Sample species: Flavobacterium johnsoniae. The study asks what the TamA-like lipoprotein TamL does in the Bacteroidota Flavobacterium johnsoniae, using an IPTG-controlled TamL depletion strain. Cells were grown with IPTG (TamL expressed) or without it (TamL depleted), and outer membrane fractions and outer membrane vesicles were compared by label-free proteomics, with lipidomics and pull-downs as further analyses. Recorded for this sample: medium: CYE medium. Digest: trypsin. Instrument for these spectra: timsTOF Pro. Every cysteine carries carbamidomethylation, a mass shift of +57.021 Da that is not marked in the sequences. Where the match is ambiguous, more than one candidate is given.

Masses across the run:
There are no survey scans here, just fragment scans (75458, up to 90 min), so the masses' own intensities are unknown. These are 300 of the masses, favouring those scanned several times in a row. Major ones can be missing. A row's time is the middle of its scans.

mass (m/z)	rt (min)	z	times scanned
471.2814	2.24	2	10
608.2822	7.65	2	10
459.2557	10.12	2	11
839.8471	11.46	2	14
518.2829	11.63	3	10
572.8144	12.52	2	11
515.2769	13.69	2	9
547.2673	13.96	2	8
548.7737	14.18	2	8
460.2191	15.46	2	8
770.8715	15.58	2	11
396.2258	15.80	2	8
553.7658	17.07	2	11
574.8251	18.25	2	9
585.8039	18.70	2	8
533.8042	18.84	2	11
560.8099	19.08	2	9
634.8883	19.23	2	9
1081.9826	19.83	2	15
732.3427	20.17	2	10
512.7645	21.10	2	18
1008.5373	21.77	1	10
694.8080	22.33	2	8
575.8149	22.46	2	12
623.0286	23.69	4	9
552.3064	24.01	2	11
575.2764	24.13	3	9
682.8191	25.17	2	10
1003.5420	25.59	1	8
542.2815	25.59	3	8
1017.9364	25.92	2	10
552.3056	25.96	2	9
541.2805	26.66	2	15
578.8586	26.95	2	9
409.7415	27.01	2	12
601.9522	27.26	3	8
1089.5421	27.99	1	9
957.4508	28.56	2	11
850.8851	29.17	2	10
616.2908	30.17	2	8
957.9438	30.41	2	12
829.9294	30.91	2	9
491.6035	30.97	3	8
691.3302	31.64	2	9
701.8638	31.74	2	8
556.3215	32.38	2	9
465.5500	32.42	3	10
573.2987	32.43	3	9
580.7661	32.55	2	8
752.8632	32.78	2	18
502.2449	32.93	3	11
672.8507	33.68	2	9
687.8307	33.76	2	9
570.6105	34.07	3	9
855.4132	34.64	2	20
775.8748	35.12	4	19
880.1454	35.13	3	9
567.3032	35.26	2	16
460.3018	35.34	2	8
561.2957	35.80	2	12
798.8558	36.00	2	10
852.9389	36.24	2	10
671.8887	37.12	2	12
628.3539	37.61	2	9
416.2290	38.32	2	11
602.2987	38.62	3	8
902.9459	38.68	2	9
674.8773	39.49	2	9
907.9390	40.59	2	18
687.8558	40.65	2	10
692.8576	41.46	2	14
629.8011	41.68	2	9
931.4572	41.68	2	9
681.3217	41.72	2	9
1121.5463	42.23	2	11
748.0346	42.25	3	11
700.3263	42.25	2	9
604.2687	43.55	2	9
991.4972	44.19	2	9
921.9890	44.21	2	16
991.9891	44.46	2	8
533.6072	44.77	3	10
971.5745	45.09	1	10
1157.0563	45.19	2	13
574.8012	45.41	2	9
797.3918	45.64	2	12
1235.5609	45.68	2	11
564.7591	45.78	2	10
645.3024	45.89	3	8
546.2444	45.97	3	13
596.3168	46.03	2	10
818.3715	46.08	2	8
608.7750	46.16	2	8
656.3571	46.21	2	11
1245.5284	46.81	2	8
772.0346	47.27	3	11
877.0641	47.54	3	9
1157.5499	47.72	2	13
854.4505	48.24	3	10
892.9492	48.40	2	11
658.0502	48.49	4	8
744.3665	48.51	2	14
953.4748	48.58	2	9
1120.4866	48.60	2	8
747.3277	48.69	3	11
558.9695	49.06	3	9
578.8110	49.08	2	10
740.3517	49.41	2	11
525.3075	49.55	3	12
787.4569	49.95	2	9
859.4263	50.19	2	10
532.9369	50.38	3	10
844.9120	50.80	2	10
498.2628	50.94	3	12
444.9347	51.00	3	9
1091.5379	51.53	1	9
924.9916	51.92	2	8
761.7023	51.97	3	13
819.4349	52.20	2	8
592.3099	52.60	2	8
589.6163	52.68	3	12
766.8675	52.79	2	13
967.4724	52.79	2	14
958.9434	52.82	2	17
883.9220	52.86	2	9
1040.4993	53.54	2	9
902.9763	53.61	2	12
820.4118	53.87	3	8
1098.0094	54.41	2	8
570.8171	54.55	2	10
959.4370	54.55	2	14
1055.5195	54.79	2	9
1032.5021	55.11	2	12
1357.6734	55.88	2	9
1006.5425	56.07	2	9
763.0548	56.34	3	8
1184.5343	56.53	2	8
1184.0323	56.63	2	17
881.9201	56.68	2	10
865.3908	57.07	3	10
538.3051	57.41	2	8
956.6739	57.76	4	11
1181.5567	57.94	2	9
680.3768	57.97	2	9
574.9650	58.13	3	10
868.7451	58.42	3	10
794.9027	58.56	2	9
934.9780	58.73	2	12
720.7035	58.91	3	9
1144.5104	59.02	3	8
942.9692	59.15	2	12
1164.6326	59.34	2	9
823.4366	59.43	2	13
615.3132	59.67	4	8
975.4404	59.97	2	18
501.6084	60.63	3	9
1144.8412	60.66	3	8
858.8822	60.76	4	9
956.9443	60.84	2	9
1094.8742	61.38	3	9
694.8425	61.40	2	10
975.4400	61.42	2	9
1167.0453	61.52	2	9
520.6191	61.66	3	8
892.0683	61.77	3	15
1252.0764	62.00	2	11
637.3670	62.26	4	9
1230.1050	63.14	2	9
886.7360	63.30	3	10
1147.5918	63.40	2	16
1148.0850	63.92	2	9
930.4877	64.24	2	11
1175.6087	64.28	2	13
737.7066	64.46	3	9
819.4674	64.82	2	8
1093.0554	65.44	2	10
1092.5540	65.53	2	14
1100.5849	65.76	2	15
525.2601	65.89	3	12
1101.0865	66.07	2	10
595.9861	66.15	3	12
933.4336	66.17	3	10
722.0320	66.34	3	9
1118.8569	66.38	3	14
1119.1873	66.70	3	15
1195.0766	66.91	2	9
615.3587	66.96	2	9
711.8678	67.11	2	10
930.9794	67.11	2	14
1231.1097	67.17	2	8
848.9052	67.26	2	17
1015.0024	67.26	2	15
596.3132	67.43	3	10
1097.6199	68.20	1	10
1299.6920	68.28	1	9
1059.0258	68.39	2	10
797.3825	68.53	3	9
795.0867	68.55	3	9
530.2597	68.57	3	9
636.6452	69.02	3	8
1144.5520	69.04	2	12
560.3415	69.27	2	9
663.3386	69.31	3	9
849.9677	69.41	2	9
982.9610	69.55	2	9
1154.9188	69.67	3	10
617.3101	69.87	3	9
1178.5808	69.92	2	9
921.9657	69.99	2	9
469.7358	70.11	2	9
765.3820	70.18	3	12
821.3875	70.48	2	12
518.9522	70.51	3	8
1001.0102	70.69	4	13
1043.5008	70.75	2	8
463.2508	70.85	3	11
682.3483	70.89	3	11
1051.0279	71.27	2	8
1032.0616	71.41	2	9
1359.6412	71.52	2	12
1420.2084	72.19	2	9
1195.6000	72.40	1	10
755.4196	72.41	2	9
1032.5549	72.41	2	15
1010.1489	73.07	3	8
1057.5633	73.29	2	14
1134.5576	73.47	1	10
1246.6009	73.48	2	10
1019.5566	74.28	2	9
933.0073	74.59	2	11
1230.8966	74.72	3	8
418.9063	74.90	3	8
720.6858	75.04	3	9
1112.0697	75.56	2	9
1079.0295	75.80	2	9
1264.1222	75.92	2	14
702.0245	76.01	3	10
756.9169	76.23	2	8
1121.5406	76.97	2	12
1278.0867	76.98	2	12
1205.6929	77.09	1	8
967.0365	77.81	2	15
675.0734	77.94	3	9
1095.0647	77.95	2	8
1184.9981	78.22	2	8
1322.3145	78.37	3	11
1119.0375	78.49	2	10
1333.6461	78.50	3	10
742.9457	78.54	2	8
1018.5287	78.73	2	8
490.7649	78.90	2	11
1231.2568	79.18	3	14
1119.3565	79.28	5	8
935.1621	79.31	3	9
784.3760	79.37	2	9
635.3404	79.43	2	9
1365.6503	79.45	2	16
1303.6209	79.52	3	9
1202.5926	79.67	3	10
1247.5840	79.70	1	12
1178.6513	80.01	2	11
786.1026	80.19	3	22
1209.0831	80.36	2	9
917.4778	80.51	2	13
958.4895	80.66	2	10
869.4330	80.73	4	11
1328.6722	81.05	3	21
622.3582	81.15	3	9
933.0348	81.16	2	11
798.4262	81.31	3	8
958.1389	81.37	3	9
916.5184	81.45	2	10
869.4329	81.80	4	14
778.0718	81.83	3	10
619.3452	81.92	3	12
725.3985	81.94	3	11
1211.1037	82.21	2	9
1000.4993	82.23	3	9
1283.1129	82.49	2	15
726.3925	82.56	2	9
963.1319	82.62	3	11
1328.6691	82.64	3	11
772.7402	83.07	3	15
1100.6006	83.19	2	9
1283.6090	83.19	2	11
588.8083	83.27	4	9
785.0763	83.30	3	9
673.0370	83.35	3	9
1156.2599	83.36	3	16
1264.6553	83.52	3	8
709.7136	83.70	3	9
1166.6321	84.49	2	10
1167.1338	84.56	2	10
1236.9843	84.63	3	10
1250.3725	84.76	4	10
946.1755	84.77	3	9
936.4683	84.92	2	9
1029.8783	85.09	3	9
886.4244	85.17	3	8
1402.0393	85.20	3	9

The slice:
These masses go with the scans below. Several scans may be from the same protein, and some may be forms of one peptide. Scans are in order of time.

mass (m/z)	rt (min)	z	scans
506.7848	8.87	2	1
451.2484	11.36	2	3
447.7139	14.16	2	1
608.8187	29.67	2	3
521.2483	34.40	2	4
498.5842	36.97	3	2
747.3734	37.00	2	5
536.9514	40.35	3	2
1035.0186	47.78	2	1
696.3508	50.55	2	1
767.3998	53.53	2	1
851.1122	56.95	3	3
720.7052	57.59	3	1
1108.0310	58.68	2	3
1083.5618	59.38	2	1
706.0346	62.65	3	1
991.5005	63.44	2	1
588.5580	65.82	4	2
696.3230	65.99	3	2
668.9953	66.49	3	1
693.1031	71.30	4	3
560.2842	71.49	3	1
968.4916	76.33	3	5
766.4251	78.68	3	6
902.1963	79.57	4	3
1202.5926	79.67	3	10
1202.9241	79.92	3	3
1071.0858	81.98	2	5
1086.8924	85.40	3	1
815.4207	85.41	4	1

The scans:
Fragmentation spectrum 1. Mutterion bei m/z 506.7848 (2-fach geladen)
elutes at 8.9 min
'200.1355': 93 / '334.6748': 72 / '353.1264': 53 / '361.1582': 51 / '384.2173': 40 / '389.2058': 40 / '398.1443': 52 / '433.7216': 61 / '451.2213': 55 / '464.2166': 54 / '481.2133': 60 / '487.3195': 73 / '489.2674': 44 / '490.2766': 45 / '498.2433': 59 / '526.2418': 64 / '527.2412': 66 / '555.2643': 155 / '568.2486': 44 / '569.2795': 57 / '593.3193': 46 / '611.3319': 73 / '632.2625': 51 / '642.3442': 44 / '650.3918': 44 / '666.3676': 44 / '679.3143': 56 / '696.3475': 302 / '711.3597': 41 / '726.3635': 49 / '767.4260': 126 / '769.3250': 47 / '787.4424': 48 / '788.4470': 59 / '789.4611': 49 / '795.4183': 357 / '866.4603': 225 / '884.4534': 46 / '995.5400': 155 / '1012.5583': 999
Candidates:
- KN[-17.0265]HYIGVAK [0.75]
Protein: RagB/SusD domain protein (Fjoh_4815, A5FAF6), if the peptide is right
Fragment ions: b7-H2O(2+) 389.21, int(N[-17.0265]HY) 398.14, b8(2+) 433.72, y5 487.32, a4 498.24, b4 526.24, y6 650.39, b6-NH3 679.31, b6 696.35, a7 767.43, y7 787.44, b7 795.42, b8 866.46, y8 884.45, prec 1012.56

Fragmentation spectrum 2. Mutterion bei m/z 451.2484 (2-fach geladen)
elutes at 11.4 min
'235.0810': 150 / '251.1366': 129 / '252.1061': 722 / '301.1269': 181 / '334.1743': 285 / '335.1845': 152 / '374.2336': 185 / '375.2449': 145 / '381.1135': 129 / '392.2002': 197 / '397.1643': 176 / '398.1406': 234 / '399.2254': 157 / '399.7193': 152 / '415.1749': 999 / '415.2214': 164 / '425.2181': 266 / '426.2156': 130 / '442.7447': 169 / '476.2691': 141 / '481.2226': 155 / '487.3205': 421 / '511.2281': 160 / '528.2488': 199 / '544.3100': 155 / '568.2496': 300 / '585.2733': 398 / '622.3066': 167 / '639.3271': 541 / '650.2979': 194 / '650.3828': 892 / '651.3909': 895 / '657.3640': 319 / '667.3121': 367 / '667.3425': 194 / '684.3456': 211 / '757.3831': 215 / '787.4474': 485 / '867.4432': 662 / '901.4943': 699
Candidates:
- NHYIGVAK [0.99]
Protein: RagB/SusD domain protein (Fjoh_4815, A5FAF6)
Fragment ions: b2-NH3 235.08, b2 252.11, int(HY) 301.13, int(YIG) 334.17, y4 374.23, b3-H2O 397.16, b3-NH3 398.14, b3 415.17, y5 487.32, b4-NH3 511.23, b4 528.25, b5-NH3 568.25, b5 585.27, y6 650.38, b6-NH3 667.31, b6 684.35, y7 787.45

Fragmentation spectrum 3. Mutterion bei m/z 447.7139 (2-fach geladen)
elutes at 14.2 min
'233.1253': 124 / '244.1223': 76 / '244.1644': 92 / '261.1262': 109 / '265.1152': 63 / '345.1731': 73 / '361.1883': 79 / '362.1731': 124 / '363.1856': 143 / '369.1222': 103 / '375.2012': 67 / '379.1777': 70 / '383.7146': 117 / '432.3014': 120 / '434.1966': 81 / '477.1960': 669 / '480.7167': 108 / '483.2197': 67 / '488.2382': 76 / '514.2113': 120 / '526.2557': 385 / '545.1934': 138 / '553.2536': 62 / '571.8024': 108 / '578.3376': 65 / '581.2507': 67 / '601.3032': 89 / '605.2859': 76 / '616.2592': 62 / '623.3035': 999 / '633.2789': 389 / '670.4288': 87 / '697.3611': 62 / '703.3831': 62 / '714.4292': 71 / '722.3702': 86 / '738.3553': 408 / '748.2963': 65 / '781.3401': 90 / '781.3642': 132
Candidates:
- GDVPYTDK [0.99]
Protein: RagB/SusD domain protein (Fjoh_4815, A5FAF6)
Fragment ions: y3-H2O 345.17, int(PYT) 362.17, y3 363.19, int(PYTD) 477.20, y4 526.26, y5-H2O 605.29, y5 623.30, b6 633.28, y6 722.37

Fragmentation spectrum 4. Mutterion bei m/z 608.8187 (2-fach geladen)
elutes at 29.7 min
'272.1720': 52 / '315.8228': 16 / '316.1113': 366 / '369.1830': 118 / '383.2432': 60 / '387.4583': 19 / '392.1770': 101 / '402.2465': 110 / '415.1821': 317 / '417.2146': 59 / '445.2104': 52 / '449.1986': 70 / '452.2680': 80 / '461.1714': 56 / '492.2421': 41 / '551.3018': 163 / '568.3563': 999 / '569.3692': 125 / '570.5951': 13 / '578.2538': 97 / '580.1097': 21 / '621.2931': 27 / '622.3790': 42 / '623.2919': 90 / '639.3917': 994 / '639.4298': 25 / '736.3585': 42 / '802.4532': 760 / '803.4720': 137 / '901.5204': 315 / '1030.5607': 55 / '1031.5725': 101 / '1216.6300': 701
Candidates:
- DAEVYAPAKPR [0.99]
Protein: RagB/SusD domain protein (Fjoh_4815, A5FAF6)
Fragment ions: y2 272.17, b3 316.11, y3-NH3 383.24, int(EVY) 392.18, b4 415.18, y10(2+) 551.30, y5 568.36, b5 578.25, y6-NH3 622.38, y6 639.39, y7 802.45, y8 901.52, y9 1030.56, prec 1216.63

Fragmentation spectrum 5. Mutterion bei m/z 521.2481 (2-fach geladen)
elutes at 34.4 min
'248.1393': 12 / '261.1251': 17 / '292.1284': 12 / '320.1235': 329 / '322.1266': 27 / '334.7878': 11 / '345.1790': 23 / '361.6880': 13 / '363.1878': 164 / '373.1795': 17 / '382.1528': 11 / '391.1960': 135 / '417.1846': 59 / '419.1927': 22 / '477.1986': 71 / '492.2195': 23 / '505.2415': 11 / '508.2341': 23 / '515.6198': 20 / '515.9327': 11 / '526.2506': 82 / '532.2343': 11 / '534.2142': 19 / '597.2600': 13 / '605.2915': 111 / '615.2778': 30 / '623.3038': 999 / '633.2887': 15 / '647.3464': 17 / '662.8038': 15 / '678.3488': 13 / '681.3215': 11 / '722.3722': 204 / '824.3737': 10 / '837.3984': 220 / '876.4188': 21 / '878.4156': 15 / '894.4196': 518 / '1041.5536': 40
Against scan 3, the neutral mass is about 147.07 Da heavier. Shared peaks include scan 3's y3, y4, y5 and y6.
Candidates:
- FGDVPYTDK [0.99]
Protein: RagB/SusD domain protein (Fjoh_4815, A5FAF6)
Fragment ions: int(PY) 261.13, a3 292.13, b3 320.12, y3-H2O 345.18, y6(2+) 361.69, y3 363.19, a4 391.20, b4 419.19, int(PYTD) 477.20, y4 526.25, y5-H2O 605.29, y5 623.30, y6 722.37, y7 837.40, y8 894.42

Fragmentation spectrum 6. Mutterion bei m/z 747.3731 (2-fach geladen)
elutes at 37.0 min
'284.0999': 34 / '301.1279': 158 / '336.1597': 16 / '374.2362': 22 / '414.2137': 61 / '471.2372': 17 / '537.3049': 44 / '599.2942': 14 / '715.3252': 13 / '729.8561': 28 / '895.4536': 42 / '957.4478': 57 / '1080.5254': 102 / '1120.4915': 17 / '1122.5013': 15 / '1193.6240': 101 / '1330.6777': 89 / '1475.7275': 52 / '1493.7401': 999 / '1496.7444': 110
Candidates:
- YHLGQDGSVYLNK [0.99]
Protein: RagB/SusD domain protein (Fjoh_4815, A5FAF6)
Fragment ions: b2 301.13, y3 374.24, b3 414.21, b4 471.24, y4 537.30, b5 599.29, y8 895.45, b9 957.45, y10 1080.53, b10 1120.49, y11 1193.62, y12 1330.68, prec 1493.74

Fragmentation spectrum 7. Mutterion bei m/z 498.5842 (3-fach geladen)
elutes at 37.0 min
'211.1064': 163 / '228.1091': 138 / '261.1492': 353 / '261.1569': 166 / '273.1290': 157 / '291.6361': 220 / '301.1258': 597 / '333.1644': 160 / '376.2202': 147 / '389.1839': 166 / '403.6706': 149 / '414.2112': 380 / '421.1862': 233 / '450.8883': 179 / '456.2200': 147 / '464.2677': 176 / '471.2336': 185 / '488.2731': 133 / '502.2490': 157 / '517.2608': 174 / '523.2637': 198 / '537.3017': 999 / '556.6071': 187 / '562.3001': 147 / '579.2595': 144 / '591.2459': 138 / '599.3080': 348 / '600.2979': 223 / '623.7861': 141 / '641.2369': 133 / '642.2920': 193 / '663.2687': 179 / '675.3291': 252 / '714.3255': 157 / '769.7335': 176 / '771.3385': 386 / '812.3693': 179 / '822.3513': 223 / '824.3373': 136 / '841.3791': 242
The same neutral mass as scan 6, in a different charge state and at about the same time. Shared peaks include scan 6's b2, b3, b4 and y4.
Candidates:
- YHLGQDGSVYLNK [0.99]
Protein: RagB/SusD domain protein (Fjoh_4815, A5FAF6)
Fragment ions: y2 261.16, b5-NH3(2+) 291.64, b2 301.13, int(VYL) 376.22, b3 414.21, b4 471.23, y4 537.30, b6 714.33, b7 771.34

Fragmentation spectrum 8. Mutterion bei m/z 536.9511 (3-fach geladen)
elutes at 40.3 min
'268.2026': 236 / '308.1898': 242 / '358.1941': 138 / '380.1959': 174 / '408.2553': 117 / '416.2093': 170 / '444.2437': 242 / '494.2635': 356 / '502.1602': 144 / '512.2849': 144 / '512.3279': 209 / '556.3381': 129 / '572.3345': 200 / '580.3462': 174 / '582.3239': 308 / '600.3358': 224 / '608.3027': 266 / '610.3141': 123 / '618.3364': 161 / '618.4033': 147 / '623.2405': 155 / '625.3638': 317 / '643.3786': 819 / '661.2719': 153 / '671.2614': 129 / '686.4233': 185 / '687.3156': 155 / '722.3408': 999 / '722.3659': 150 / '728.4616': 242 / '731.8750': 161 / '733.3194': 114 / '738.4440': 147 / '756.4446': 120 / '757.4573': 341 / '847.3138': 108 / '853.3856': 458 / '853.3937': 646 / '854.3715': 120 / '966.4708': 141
Candidates:
- AKTASLAIMNNPSYK [0.99]
Protein: RagB/SusD domain protein (Fjoh_4815, A5FAF6)
Fragment ions: y4 494.26, b6 572.33, y5 608.30, y11-H2O(2+) 610.31, b7-H2O 625.36, b7 643.38, y6 722.34, b14(2+) 731.88, b8-H2O 738.44, y7 853.39, y8 966.47

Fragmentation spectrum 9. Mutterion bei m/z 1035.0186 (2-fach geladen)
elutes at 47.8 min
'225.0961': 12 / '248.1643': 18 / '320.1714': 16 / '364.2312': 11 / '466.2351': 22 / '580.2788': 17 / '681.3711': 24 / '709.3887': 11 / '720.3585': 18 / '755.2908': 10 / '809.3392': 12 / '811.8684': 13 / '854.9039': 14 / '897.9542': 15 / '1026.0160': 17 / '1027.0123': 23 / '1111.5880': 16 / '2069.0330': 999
Candidates:
- HSLQNYTNTSTIQYGLTK [0.90]
Protein: RagB/SusD domain protein (Fjoh_4815, A5FAF6)
Fragment ions: b2 225.10, y2 248.16, b3-H2O 320.17, b4 466.24, b5 580.28, y6 709.39, b15(2+) 854.90, prec-H2O(2+) 1026.02, y10 1111.59

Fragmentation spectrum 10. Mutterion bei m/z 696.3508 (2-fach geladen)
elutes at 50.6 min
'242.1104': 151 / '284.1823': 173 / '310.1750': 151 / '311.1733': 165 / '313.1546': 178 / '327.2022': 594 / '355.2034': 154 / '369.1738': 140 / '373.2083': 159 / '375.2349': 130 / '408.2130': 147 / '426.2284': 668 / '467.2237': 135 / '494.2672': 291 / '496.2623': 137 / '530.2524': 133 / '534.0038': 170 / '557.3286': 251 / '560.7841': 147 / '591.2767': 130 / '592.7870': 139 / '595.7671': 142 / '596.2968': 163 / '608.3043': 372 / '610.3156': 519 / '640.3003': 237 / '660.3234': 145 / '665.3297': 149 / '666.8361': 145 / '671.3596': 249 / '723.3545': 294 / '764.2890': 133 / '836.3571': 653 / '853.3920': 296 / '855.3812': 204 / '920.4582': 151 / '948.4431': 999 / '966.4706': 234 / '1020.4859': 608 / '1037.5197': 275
Relative to scan 8, this peptide measures about 217.14 Da lighter. Recurring here: that scan's y4, y5, y7 and y8. Moved by the same mass: that scan's b7 to 426.23 (b5 here).
Candidates:
- TAS[-18.0106]LAIMNNPSYK [0.55]
- T[-18.0106]ASLAIMNNPSYK [0.30]
The site of the modification is ambiguous.
Protein: RagB/SusD domain protein (Fjoh_4815, A5FAF6)
Fragment ions for the first candidate: b3 242.11, y2 310.18, a4 327.20, b4 355.20, b5 426.23, y4 494.27, y5-NH3 591.28, y5 608.30, y11(2+) 610.32, y7-NH3 836.36, y7 853.39, y8-H2O 948.44, y8 966.47, y9-NH3 1020.49, y9 1037.52

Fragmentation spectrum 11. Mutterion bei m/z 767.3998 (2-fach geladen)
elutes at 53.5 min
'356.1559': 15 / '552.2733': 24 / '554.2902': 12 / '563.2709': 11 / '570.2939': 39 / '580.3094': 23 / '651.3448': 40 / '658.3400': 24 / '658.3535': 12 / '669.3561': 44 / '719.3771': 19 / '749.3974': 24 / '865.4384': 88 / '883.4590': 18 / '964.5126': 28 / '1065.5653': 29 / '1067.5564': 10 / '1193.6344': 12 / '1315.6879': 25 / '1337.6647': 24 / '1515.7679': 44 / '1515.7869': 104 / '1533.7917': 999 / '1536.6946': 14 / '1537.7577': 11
Candidates:
- PVGSQTVVDANGYVK [0.99]
Protein: RagB/SusD domain protein (Fjoh_4815, A5FAF6)
Fragment ions: b6-H2O 552.27, b6 570.29, y5 580.31, y6 651.34, b7 669.36, y8 865.44, b9 883.46, y9 964.51, y10 1065.57, y11 1193.63, y13 1337.66, prec 1533.79

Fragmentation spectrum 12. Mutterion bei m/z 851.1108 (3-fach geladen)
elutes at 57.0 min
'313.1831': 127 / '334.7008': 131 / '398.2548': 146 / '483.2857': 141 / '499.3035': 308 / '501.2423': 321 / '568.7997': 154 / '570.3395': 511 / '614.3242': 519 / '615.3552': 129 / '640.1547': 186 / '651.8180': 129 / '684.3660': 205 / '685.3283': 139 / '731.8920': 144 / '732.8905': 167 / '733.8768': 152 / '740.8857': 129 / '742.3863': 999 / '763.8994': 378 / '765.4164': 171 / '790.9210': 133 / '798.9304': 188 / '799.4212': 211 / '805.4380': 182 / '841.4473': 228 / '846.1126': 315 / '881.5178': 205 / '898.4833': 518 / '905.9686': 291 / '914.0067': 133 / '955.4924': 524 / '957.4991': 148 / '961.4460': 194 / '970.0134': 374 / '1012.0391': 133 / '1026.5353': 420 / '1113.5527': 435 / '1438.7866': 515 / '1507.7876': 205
Candidates:
- TRAGIAPLTTDGVNASAGGVQINDPR [0.90]
Protein: RagB/SusD domain protein (Fjoh_4815, A5FAF6)
Fragment ions: int(RAGI) 398.25, b5 499.30, y4 501.24, b12-H2O(2+) 568.80, b6 570.34, y5 614.32, b14(2+) 684.37, y6 742.39, b17(2+) 798.93, y7 841.45, b9 881.52, y8 898.48, y9 955.49, y10 1026.54, y11 1113.55, b15 1438.79, b16-H2O 1507.79

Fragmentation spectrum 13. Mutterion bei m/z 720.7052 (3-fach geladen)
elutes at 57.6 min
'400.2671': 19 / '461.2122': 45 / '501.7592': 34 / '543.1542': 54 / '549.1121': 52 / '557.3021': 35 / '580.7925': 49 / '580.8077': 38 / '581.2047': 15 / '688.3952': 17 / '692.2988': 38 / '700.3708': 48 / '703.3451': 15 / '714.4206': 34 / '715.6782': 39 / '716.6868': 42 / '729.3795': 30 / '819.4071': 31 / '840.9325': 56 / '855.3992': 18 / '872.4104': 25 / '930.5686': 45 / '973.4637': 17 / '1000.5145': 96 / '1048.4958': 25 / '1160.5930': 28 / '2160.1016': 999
Candidates:
- RCNLM[+15.9949]LDKIPTVPMAQEK [0.60]
Protein: RagB/SusD domain protein (Fjoh_4815, A5FAF6), if the peptide is right
Fragment ions: y10(2+) 557.30, y6 703.35, b12(2+) 729.38, y9 1000.51, b9 1160.59, prec 2160.10

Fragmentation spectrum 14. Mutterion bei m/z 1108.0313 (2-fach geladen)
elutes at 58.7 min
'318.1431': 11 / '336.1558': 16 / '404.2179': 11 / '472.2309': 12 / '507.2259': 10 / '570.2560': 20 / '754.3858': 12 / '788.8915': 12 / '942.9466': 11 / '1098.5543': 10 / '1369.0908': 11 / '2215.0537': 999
Candidates:
- YTAYAALSNACLYEGTYRK [0.60]
Protein: RagB/SusD domain protein (Fjoh_4815, A5FAF6), if the peptide is right
Fragment ions: b3-H2O 318.14, b3 336.16, b5 570.26, b7 754.39, prec 2215.05

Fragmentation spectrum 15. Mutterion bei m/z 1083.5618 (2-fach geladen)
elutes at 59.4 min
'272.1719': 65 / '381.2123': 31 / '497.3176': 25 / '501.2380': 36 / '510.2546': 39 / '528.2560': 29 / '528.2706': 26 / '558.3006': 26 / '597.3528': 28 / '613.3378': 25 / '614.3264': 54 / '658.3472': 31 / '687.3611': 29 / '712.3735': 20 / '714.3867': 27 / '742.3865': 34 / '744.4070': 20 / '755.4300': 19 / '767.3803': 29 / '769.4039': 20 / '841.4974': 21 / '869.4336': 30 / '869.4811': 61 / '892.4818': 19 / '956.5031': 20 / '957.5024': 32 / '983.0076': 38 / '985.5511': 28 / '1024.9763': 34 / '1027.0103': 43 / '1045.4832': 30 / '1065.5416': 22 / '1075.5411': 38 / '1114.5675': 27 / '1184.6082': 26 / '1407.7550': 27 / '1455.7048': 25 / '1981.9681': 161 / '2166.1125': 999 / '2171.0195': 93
Relative to scan 12, the neutral mass is about 385.20 Da lighter. Recurring here: scan 12's y4, y5 and y6.
Candidates:
- IAPLTTDGVNASAGGVQINDPR [0.90]
Protein: RagB/SusD domain protein (Fjoh_4815, A5FAF6)
Fragment ions: y2 272.17, y4 501.24, b6 597.35, y5 614.33, b7 712.37, y6 742.39, b8 769.40, y21(2+) 1027.01, y12 1184.61, y20 1981.97, prec 2166.11

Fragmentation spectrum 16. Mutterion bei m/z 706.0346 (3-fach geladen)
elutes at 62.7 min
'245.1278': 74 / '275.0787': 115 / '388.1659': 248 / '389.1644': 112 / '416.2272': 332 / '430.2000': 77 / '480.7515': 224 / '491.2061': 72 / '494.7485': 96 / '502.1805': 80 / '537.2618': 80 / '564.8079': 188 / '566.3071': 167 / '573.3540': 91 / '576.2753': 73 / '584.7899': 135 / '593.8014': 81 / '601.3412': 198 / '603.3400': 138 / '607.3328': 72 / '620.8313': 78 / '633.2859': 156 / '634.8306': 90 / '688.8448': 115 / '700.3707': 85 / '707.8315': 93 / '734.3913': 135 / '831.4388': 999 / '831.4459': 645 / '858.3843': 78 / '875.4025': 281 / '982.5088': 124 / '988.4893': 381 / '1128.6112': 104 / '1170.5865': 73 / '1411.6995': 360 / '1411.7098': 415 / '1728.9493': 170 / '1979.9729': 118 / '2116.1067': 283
Candidates:
- CNLMLDKIPTVPMAQEKK [0.90]
Protein: RagB/SusD domain protein (Fjoh_4815, A5FAF6)
Fragment ions: b2 275.08, b3 388.17, y7(2+) 416.23, b8(2+) 494.75, b4-NH3 502.18, y10(2+) 564.81, b10-H2O(2+) 584.79, b10(2+) 593.80, y5 603.34, b11-NH3(2+) 634.83, prec-NH3(3+) 700.37, y6 734.39, y7 831.44, b7-NH3 858.38, b7 875.40, b8 988.49, y10 1128.61, y15 1728.95, prec 2116.11

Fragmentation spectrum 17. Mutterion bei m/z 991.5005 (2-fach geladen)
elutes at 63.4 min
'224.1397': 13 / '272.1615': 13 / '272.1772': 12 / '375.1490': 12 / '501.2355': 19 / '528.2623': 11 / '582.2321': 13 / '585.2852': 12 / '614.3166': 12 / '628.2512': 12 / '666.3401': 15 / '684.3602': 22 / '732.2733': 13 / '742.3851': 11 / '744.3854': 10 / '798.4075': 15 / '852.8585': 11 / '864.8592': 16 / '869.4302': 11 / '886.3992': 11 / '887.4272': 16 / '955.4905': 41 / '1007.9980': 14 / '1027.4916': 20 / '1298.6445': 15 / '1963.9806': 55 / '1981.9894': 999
Compared with scan 15, the neutral mass is about 184.12 Da lighter. The peaks in common include scan 15's y2, y4, y5 and y6. Shifted by that mass: that scan's b7 to 528.26 (b5 here), b8 to 585.29 (b6 here).
Candidates:
- PLTTDGVNASAGGVQINDPR [0.99]
Protein: RagB/SusD domain protein (Fjoh_4815, A5FAF6)
Fragment ions: y2 272.18, y4 501.24, b5 528.26, b6 585.29, y5 614.32, b7-H2O 666.34, b7 684.36, y6 742.39, b8 798.41, b9 869.43, y9 955.49, b11 1027.49, y13 1298.64, prec 1981.99

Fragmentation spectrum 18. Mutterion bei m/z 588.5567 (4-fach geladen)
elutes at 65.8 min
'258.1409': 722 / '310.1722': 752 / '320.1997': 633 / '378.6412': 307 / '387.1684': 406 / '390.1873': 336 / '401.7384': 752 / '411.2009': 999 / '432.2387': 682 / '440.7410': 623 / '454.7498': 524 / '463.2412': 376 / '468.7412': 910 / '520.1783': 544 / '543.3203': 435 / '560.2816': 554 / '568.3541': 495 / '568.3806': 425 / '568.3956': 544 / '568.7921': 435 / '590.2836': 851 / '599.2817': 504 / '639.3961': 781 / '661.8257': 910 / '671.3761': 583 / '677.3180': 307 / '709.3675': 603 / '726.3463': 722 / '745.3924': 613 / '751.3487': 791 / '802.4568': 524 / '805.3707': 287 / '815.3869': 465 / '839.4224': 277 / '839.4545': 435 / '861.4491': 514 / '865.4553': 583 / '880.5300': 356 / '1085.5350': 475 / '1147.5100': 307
Relative to scan 4, this peptide measures about 1134.57 Da heavier. Recurring here: that scan's y5, y6 and y7.
Candidates:
- PYTDKFLAQADAEVYAPAKPR [0.80]
Protein: RagB/SusD domain protein (Fjoh_4815, A5FAF6), if the peptide is right
Fragment ions: y6(2+) 320.20, y7(2+) 401.74, b8(2+) 468.74, y5 568.35, y6 639.40, y7 802.46, b7 865.46

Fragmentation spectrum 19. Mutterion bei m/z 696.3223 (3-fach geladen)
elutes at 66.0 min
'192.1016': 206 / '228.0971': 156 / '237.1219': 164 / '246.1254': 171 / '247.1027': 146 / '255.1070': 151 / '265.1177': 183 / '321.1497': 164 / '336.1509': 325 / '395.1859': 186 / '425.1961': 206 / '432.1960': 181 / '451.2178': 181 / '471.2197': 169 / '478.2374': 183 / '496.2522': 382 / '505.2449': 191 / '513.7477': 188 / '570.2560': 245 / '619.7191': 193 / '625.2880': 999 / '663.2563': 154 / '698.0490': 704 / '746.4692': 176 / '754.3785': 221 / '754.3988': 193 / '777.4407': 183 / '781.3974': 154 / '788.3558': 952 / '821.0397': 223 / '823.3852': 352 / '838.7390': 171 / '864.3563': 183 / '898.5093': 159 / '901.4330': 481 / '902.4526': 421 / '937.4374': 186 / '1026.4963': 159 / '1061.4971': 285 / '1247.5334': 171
Candidates:
- YTAYAALSNACLYEGTYR [0.99]
Protein: RagB/SusD domain protein (Fjoh_4815, A5FAF6)
Fragment ions: a2 237.12, b2 265.12, y2-NH3 321.15, b3 336.15, y7(2+) 451.22, y4-H2O 478.24, y4 496.25, b5 570.26, y5 625.29, b7 754.38, y6 788.36, b8-H2O 823.39, y7 901.43, b9-H2O 937.44, b10 1026.50

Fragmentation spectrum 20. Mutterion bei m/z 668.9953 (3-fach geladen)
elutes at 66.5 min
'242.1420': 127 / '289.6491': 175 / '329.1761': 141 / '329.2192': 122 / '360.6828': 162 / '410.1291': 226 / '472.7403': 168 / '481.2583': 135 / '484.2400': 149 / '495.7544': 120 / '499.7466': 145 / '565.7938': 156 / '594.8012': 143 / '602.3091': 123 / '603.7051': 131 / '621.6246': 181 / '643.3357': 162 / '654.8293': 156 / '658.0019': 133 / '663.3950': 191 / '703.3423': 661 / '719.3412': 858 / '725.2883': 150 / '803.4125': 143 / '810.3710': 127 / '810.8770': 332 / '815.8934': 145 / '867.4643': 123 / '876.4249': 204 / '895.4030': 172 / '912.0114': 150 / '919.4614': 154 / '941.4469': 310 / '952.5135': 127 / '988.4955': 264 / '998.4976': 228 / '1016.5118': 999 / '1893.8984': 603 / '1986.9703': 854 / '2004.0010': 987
Candidates: not identified

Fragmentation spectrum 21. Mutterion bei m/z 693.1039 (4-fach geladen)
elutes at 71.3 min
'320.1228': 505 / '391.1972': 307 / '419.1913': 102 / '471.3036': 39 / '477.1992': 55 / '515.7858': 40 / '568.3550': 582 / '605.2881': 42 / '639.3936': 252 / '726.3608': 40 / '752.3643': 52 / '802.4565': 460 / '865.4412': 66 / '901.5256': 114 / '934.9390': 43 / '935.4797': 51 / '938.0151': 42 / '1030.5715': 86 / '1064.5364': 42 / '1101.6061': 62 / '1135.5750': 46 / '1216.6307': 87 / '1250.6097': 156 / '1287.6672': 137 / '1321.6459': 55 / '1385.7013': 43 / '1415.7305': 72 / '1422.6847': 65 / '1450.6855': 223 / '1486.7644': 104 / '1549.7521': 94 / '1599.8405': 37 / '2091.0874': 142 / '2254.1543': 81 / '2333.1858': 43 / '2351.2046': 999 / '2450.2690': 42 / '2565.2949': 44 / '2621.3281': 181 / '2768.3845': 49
Relative to scan 4, this peptide measures about 1552.76 Da heavier. Recurring here: scan 4's y5, y6, y7, y8 and y9.
Candidates:
- FGDVPYTDKFLAQADAEVYAPAKPR [0.99]
Protein: RagB/SusD domain protein (Fjoh_4815, A5FAF6)
Fragment ions: b3 320.12, a4 391.20, b4 419.19, y4 471.30, int(PYTD) 477.20, y9(2+) 515.79, y5 568.36, int(PYTDK) 605.29, y6 639.39, int(PYTDKF) 752.36, y7 802.46, y16-NH3(2+) 865.44, y8 901.53, b17(2+) 934.94, y17(2+) 938.02, y9 1030.57, y10 1101.61, y11 1216.63, y12 1287.67, y13 1415.73, y14 1486.76, y15 1599.84, y19 2091.09, y20 2254.15, y21-H2O 2333.19, y21 2351.20, y22 2450.27, y23 2565.29

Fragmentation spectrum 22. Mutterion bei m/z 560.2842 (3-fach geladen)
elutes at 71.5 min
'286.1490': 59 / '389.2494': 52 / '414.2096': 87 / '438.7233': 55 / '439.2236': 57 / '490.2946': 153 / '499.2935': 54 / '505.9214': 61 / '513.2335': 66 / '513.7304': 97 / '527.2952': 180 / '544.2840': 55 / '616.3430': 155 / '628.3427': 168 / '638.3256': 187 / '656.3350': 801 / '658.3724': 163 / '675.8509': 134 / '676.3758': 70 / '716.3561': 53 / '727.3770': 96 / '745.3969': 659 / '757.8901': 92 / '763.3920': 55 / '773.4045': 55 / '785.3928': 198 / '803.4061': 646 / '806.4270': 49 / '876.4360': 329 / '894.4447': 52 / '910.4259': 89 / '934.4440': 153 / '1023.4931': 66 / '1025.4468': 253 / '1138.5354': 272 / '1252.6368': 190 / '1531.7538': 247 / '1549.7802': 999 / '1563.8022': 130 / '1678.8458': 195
Candidates:
- ERQIEFMS[-18.0106]WTTLR [0.90]
Protein: RagB/SusD domain protein (Fjoh_4815, A5FAF6)
Fragment ions: b2 286.15, y3 389.25, b3 414.21, y7(2+) 438.72, y7(2+)+i 439.22, y4 490.29, a4 499.29, b4 527.30, a5 628.34, b5-H2O 638.33, b5 656.34, y5-H2O 658.37, y5 676.38, y6-H2O 727.38, y6 745.40, b6-H2O 785.39, b6 803.41, y7 876.44, b7 934.44, y8 1023.49, y12-H2O 1531.75, y12 1549.78

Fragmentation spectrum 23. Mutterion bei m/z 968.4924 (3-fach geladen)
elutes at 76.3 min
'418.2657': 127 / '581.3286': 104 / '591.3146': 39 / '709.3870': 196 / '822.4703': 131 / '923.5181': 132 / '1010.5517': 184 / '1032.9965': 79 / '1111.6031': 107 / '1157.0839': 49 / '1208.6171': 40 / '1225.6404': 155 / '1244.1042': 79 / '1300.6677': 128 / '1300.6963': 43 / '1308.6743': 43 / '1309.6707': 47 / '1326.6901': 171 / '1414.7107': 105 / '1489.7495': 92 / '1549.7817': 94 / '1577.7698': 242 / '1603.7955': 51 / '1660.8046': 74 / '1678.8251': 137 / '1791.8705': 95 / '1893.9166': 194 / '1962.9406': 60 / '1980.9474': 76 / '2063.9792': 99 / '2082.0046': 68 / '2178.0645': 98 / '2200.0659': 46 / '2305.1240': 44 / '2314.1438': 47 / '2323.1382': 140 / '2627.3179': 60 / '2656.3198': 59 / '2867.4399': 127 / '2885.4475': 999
Candidates:
- YLTNVLMHSLQNYTNTSTIQYGLTK [0.50]
- YLTNVIMHSLQNYTNTSTIQYGLTK [0.50]
Mass alone cannot separate the I and L versions.
Protein: RagB/SusD domain protein (Fjoh_4815, A5FAF6)
Fragment ions for the first candidate: y4 418.27, y5 581.33, b5 591.31, y6 709.39, y7 822.47, y8 923.52, y9 1010.55, b18-NH3(2+) 1033.00, y10 1111.60, y20(2+) 1157.08, y11-NH3 1208.62, y11 1225.64, b11 1300.67, y12-H2O 1308.67, y12-NH3 1309.67, y12 1326.69, b12 1414.71, y13 1489.75, a13 1549.78, b13 1577.77, y14 1603.80, b14-H2O 1660.80, b14 1678.83, b16 1893.92, b17-H2O 1962.94, b17 1980.95, b18-H2O 2063.98, b18 2082.00, b19-NH3 2178.06, y19 2200.07, b20-H2O 2305.12, b20 2323.14, y23 2627.32, b23 2656.32

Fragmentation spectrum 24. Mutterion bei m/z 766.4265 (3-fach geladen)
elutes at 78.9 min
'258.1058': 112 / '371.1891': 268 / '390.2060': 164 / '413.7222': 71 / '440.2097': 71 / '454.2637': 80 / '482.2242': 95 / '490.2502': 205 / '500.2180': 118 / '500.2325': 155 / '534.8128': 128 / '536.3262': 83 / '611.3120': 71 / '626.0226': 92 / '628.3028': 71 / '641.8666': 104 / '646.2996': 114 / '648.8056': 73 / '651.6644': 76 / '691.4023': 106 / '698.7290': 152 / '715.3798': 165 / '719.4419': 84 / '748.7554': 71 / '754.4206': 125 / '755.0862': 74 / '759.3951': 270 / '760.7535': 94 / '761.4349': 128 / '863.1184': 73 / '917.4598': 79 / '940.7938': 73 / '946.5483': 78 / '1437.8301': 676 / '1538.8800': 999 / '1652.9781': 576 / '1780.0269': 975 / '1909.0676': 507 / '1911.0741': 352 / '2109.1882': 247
Candidates:
- TSSLEQLTGVVNPLIWEVRR [0.90]
Protein: RagB/SusD domain protein (Fjoh_4815, A5FAF6)
Fragment ions: b3-H2O 258.11, b4-H2O 371.19, b5-H2O 500.23, y8(2+) 534.81, b6-H2O 628.30, b6 646.30, b7 759.40, prec-NH3(3+) 760.75, y13-NH3(2+) 761.43, b9 917.46, y12 1437.83, y13 1538.88, y15 1780.03, y16 1909.07, y18 2109.19

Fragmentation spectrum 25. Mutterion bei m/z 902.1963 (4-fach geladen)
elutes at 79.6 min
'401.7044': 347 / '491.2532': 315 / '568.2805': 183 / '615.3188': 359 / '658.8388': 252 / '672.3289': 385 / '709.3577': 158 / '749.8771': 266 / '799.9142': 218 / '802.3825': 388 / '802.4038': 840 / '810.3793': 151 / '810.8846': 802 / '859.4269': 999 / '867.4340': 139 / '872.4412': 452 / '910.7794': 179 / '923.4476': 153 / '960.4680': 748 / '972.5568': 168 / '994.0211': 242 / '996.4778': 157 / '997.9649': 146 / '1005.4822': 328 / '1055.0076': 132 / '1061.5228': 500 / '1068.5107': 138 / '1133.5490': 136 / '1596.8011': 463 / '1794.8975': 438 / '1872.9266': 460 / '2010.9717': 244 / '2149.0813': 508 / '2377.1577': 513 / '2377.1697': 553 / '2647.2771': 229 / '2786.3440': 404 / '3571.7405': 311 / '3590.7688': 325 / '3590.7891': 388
Candidates:
- GKPFGTTALVSMSGYVFELYNNPATTGPDVTTGGR [0.90]
Protein: RagB/SusD domain protein (Fjoh_4815, A5FAF6)
Fragment ions: y8(2+) 401.70, y5 491.25, y13(2+) 615.32, b14-H2O(2+) 658.84, y14(2+) 672.33, y16-NH3(2+) 802.38, y8 802.40, y16(2+) 810.88, y9 859.43, y17(2+) 867.43, b17(2+) 872.44, y18-NH3(2+) 923.45, y10 960.47, b10 972.56, y19-H2O(2+) 996.48, y19(2+) 1005.48, y20(2+) 1055.01, y11 1061.52, b16 1596.80, b18 1872.93, b20 2149.08, b22 2377.16, b27-H2O 2786.34

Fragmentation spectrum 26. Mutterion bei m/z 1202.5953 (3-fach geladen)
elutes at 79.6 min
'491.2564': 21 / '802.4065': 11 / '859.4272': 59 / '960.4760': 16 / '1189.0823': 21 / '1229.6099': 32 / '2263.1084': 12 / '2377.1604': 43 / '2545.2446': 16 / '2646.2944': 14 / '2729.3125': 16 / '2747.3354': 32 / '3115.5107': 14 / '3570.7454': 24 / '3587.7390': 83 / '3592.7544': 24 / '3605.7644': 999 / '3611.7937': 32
The same neutral mass as scan 25, at another charge and at about the same time. The peaks in common include scan 25's b22, y5, y8, y9 and y10.
Candidates:
- GKPFGTTALVSMSGYVFELYNNPATTGPDVTTGGR [0.60]
Protein: RagB/SusD domain protein (Fjoh_4815, A5FAF6), if the peptide is right
Fragment ions: y5 491.26, y8 802.41, y9 859.43, y10 960.48, b22(2+) 1189.08, y13 1229.61, b21 2263.11, b22 2377.16, b24 2545.24, b25 2646.29, b26-H2O 2729.31, b26 2747.34, b30 3115.51, prec 3605.76

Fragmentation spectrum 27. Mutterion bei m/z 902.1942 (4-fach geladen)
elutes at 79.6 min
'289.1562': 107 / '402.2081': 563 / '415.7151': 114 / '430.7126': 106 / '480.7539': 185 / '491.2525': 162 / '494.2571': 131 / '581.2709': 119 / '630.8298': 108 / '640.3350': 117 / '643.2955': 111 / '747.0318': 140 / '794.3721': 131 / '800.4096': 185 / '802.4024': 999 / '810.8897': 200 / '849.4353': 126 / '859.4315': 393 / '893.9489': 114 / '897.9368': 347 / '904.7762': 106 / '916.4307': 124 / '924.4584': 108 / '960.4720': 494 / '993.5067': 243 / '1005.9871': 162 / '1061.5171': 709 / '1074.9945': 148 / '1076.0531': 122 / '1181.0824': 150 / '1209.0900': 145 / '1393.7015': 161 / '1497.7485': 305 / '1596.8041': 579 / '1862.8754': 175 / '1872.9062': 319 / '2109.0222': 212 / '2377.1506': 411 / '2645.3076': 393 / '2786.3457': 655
The same precursor as scan 25 and at about the same time. The peaks in common include scan 25's b18, b22, y5, y8, y9, y10, y11 and y16(2+).
Candidates:
- GKPFGTTALVSMSGYVFELYNNPATTGPDVTTGGR [0.90]
Protein: RagB/SusD domain protein (Fjoh_4815, A5FAF6)
Fragment ions: y3 289.16, y5 491.25, b13-NH3(2+) 630.83, y8 802.40, y16(2+) 810.89, y9 859.43, prec-NH3(4+) 897.94, y10 960.47, b19(2+) 993.51, y11 1061.52, b27-H2O(2+) 1393.70, b15 1497.75, b16 1596.80, y18 1862.88, b18 1872.91, y20 2109.02, b22 2377.15, b27-H2O 2786.35

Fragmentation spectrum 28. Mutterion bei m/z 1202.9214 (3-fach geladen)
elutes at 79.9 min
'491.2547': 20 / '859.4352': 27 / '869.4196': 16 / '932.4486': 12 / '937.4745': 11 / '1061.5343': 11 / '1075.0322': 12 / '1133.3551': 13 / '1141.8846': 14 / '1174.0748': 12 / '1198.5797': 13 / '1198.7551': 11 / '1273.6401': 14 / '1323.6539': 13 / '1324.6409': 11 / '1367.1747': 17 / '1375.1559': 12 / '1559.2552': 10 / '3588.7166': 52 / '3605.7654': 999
Candidates:
- GKPFGTTALVSMSGYVFELYN[+0.9840]NPATTGPDVTTGGR [0.25]
- GKPFGTTALVSMSGYVFELYNN[+0.9840]PATTGPDVTTGGR [0.15]
- GKPFGTTALVSMSGYVFELYNNPATTGPDVTTGGR with an M+1 precursor [0.10]
Protein: RagB/SusD domain protein (Fjoh_4815, A5FAF6), if the peptide is right
Fragment ions for the first candidate: y5 491.25, y9 859.44, y18(2+) 932.45, y11 1061.53, b20(2+) 1075.03, b24(2+) 1273.64

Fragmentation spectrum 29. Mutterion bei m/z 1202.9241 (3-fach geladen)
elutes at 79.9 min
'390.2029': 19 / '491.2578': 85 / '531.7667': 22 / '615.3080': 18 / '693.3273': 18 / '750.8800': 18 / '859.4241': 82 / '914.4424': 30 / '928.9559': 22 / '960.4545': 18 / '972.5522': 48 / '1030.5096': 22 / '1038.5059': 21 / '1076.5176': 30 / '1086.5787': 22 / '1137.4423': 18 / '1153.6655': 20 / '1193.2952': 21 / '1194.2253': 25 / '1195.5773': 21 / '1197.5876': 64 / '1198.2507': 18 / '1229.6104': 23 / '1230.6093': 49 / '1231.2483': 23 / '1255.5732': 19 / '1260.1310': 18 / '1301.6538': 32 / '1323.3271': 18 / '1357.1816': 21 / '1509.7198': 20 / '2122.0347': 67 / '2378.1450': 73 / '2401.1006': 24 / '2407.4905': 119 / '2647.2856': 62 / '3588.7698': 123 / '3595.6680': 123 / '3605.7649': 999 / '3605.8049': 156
Candidates:
- GKPFGTTALVSMSGYVFELYNNPATTGPDVTTGGR with an M+1 precursor [0.30]
- GKPFGTTALVSMSGYVFELYNN[+0.9840]PATTGPDVTTGGR [0.15]
- GKPFGTTALVSMSGYVFELYN[+0.9840]NPATTGPDVTTGGR [0.10]
Protein: RagB/SusD domain protein (Fjoh_4815, A5FAF6), if the peptide is right
Fragment ions for the first candidate: y4 390.20, y5 491.26, y13(2+) 615.31, y9 859.42, b10 972.55, y13 1229.61, y13+i 1230.61, y29(2+) 1509.72, prec 3605.76

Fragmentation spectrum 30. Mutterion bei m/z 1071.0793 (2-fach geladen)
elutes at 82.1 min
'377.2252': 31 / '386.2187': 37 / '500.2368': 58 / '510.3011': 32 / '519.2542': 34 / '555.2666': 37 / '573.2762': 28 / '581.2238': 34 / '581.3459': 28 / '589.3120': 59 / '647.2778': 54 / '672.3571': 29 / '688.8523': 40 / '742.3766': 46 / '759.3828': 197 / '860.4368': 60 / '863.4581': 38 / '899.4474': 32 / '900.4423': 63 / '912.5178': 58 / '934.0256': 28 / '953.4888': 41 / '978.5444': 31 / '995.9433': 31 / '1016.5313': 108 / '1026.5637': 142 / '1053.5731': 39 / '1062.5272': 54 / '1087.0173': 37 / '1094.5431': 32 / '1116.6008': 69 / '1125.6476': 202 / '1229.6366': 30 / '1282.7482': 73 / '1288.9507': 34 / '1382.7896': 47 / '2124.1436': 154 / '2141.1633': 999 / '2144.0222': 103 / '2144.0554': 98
Candidates:
- TSSLEQLTGVVNPLIWEVR [0.90]
Protein: RagB/SusD domain protein (Fjoh_4815, A5FAF6)
Fragment ions: b5-H2O 500.24, y4 589.31, b7-NH3 742.38, b7 759.38, b8 860.44, b9-H2O 899.45, b9-NH3 900.44, y7 912.52, b10 1016.53, y8 1026.56, y9 1125.65, b12 1229.64, y12 1382.79, prec 2141.16

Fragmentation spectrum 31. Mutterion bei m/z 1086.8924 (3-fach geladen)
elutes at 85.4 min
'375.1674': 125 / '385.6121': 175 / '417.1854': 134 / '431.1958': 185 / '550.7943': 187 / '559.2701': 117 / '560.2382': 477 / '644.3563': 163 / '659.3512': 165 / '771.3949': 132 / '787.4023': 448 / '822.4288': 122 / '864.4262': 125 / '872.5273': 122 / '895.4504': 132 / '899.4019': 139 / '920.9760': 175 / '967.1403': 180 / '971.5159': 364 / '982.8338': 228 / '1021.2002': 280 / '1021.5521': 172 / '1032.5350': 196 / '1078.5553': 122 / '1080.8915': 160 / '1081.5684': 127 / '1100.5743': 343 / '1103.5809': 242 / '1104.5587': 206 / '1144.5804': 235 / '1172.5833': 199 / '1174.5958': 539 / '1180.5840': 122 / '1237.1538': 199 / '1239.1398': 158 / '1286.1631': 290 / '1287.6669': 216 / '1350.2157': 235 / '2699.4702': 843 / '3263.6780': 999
Candidates:
- AEIMDKVIAELQEAADLMLAADDKNVTVNK [0.90]
Protein: RagB/SusD domain protein (Fjoh_4815, A5FAF6)
Fragment ions: int(MDK) 375.17, int(ADLM) 431.20, b10(2+) 550.79, b5 560.24, y12(2+) 644.36, b14(2+) 771.39, b7 787.40, b16(2+) 864.43, b17(2+) 920.98, b9 971.52, y9 1032.54, b20(2+) 1078.56, prec-H2O(3+) 1080.89, b10 1100.57, y10 1103.58, y21(2+) 1144.58, y11 1174.60, y24(2+) 1286.16, y12 1287.67, y25(2+) 1350.22, y25 2699.47

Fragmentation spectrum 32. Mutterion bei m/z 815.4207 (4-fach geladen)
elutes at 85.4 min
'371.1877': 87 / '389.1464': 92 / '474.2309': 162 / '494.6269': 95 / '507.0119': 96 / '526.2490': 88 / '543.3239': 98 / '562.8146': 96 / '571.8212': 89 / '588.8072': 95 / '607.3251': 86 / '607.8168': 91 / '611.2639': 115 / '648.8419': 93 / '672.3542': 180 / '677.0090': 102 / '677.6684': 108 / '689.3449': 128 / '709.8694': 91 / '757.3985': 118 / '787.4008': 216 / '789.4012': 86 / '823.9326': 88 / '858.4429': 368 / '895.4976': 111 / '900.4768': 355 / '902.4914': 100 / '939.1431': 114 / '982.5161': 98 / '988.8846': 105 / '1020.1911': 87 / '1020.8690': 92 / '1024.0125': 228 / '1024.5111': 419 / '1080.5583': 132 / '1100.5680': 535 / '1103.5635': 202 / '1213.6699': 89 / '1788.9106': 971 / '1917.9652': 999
The same neutral mass as scan 31, in a different charge state and at about the same time. Shared peaks include that scan's b7, b10 and y10.
Candidates:
- AEIMDKVIAELQEAADLMLAADDKNVTVNK [0.90]
Protein: RagB/SusD domain protein (Fjoh_4815, A5FAF6)
Fragment ions: y5-NH3 543.32, b11(2+) 607.33, y13(2+) 709.87, y14-H2O(2+) 757.40, b7 787.40, y15(2+) 823.93, b8 900.48, y27(3+) 982.52, y28(3+) 1020.19, b10 1100.57, y10 1103.56, b11 1213.67, y17 1788.91, y18 1917.97

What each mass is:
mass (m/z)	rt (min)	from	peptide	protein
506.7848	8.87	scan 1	KN[-17.0265]HYIGVAK (uncertain)	RagB/SusD domain protein (A5FAF6), if the peptide is right
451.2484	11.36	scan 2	NHYIGVAK	RagB/SusD domain protein (A5FAF6)
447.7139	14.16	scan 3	GDVPYTDK	RagB/SusD domain protein (A5FAF6)
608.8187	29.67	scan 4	DAEVYAPAKPR	RagB/SusD domain protein (A5FAF6)
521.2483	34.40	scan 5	FGDVPYTDK	RagB/SusD domain protein (A5FAF6)
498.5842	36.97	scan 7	YHLGQDGSVYLNK	RagB/SusD domain protein (A5FAF6)
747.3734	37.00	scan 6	YHLGQDGSVYLNK	RagB/SusD domain protein (A5FAF6)
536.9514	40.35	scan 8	AKTASLAIMNNPSYK	RagB/SusD domain protein (A5FAF6)
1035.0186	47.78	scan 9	HSLQNYTNTSTIQYGLTK	RagB/SusD domain protein (A5FAF6)
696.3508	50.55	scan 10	TAS[-18.0106]LAIMNNPSYK (site uncertain)	RagB/SusD domain protein (A5FAF6)
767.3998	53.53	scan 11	PVGSQTVVDANGYVK	RagB/SusD domain protein (A5FAF6)
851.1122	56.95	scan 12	TRAGIAPLTTDGVNASAGGVQINDPR	RagB/SusD domain protein (A5FAF6)
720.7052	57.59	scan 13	RCNLM[+15.9949]LDKIPTVPMAQEK (uncertain)	RagB/SusD domain protein (A5FAF6), if the peptide is right
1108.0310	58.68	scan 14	YTAYAALSNACLYEGTYRK (uncertain)	RagB/SusD domain protein (A5FAF6), if the peptide is right
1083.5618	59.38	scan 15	IAPLTTDGVNASAGGVQINDPR	RagB/SusD domain protein (A5FAF6)
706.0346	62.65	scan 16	CNLMLDKIPTVPMAQEKK	RagB/SusD domain protein (A5FAF6)
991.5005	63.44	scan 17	PLTTDGVNASAGGVQINDPR	RagB/SusD domain protein (A5FAF6)
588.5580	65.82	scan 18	PYTDKFLAQADAEVYAPAKPR (uncertain)	RagB/SusD domain protein (A5FAF6), if the peptide is right
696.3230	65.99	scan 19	YTAYAALSNACLYEGTYR	RagB/SusD domain protein (A5FAF6)
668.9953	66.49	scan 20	unassigned	-
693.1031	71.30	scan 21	FGDVPYTDKFLAQADAEVYAPAKPR	RagB/SusD domain protein (A5FAF6)
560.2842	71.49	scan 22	ERQIEFMS[-18.0106]WTTLR	RagB/SusD domain protein (A5FAF6)
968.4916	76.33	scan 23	YLTNVLMHSLQNYTNTSTIQYGLTK (I or L uncertain)	RagB/SusD domain protein (A5FAF6)
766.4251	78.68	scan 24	TSSLEQLTGVVNPLIWEVRR	RagB/SusD domain protein (A5FAF6)
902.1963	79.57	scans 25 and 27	GKPFGTTALVSMSGYVFELYNNPATTGPDVTTGGR	RagB/SusD domain protein (A5FAF6)
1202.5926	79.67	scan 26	GKPFGTTALVSMSGYVFELYNNPATTGPDVTTGGR (uncertain)	RagB/SusD domain protein (A5FAF6), if the peptide is right
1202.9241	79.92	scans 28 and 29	GKPFGTTALVSMSGYVFELYNNPATTGPDVTTGGR with an M+1 precursor (only a guess)	RagB/SusD domain protein (A5FAF6), if the peptide is right
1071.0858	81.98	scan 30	TSSLEQLTGVVNPLIWEVR	RagB/SusD domain protein (A5FAF6)
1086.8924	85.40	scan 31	AEIMDKVIAELQEAADLMLAADDKNVTVNK	RagB/SusD domain protein (A5FAF6)
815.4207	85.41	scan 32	AEIMDKVIAELQEAADLMLAADDKNVTVNK	RagB/SusD domain protein (A5FAF6)

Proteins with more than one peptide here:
- Scans 2, 3, 4, 5, 6, 7, 8, 9, 10, 11, 12, 15, 16, 17, 19, 21, 22, 23, 24, 25, 27, 30, 31 and 32: 21 peptides of RagB/SusD domain protein (Fjoh_4815, A5FAF6). These scans cover residues 118-143, 157-229, 231-258, 284-308, 360-394, 435-460, 462-494 and 524-538 of its 577 residues. Scans 1, 13, 14, 18, 26, 28 and 29 may belong here too.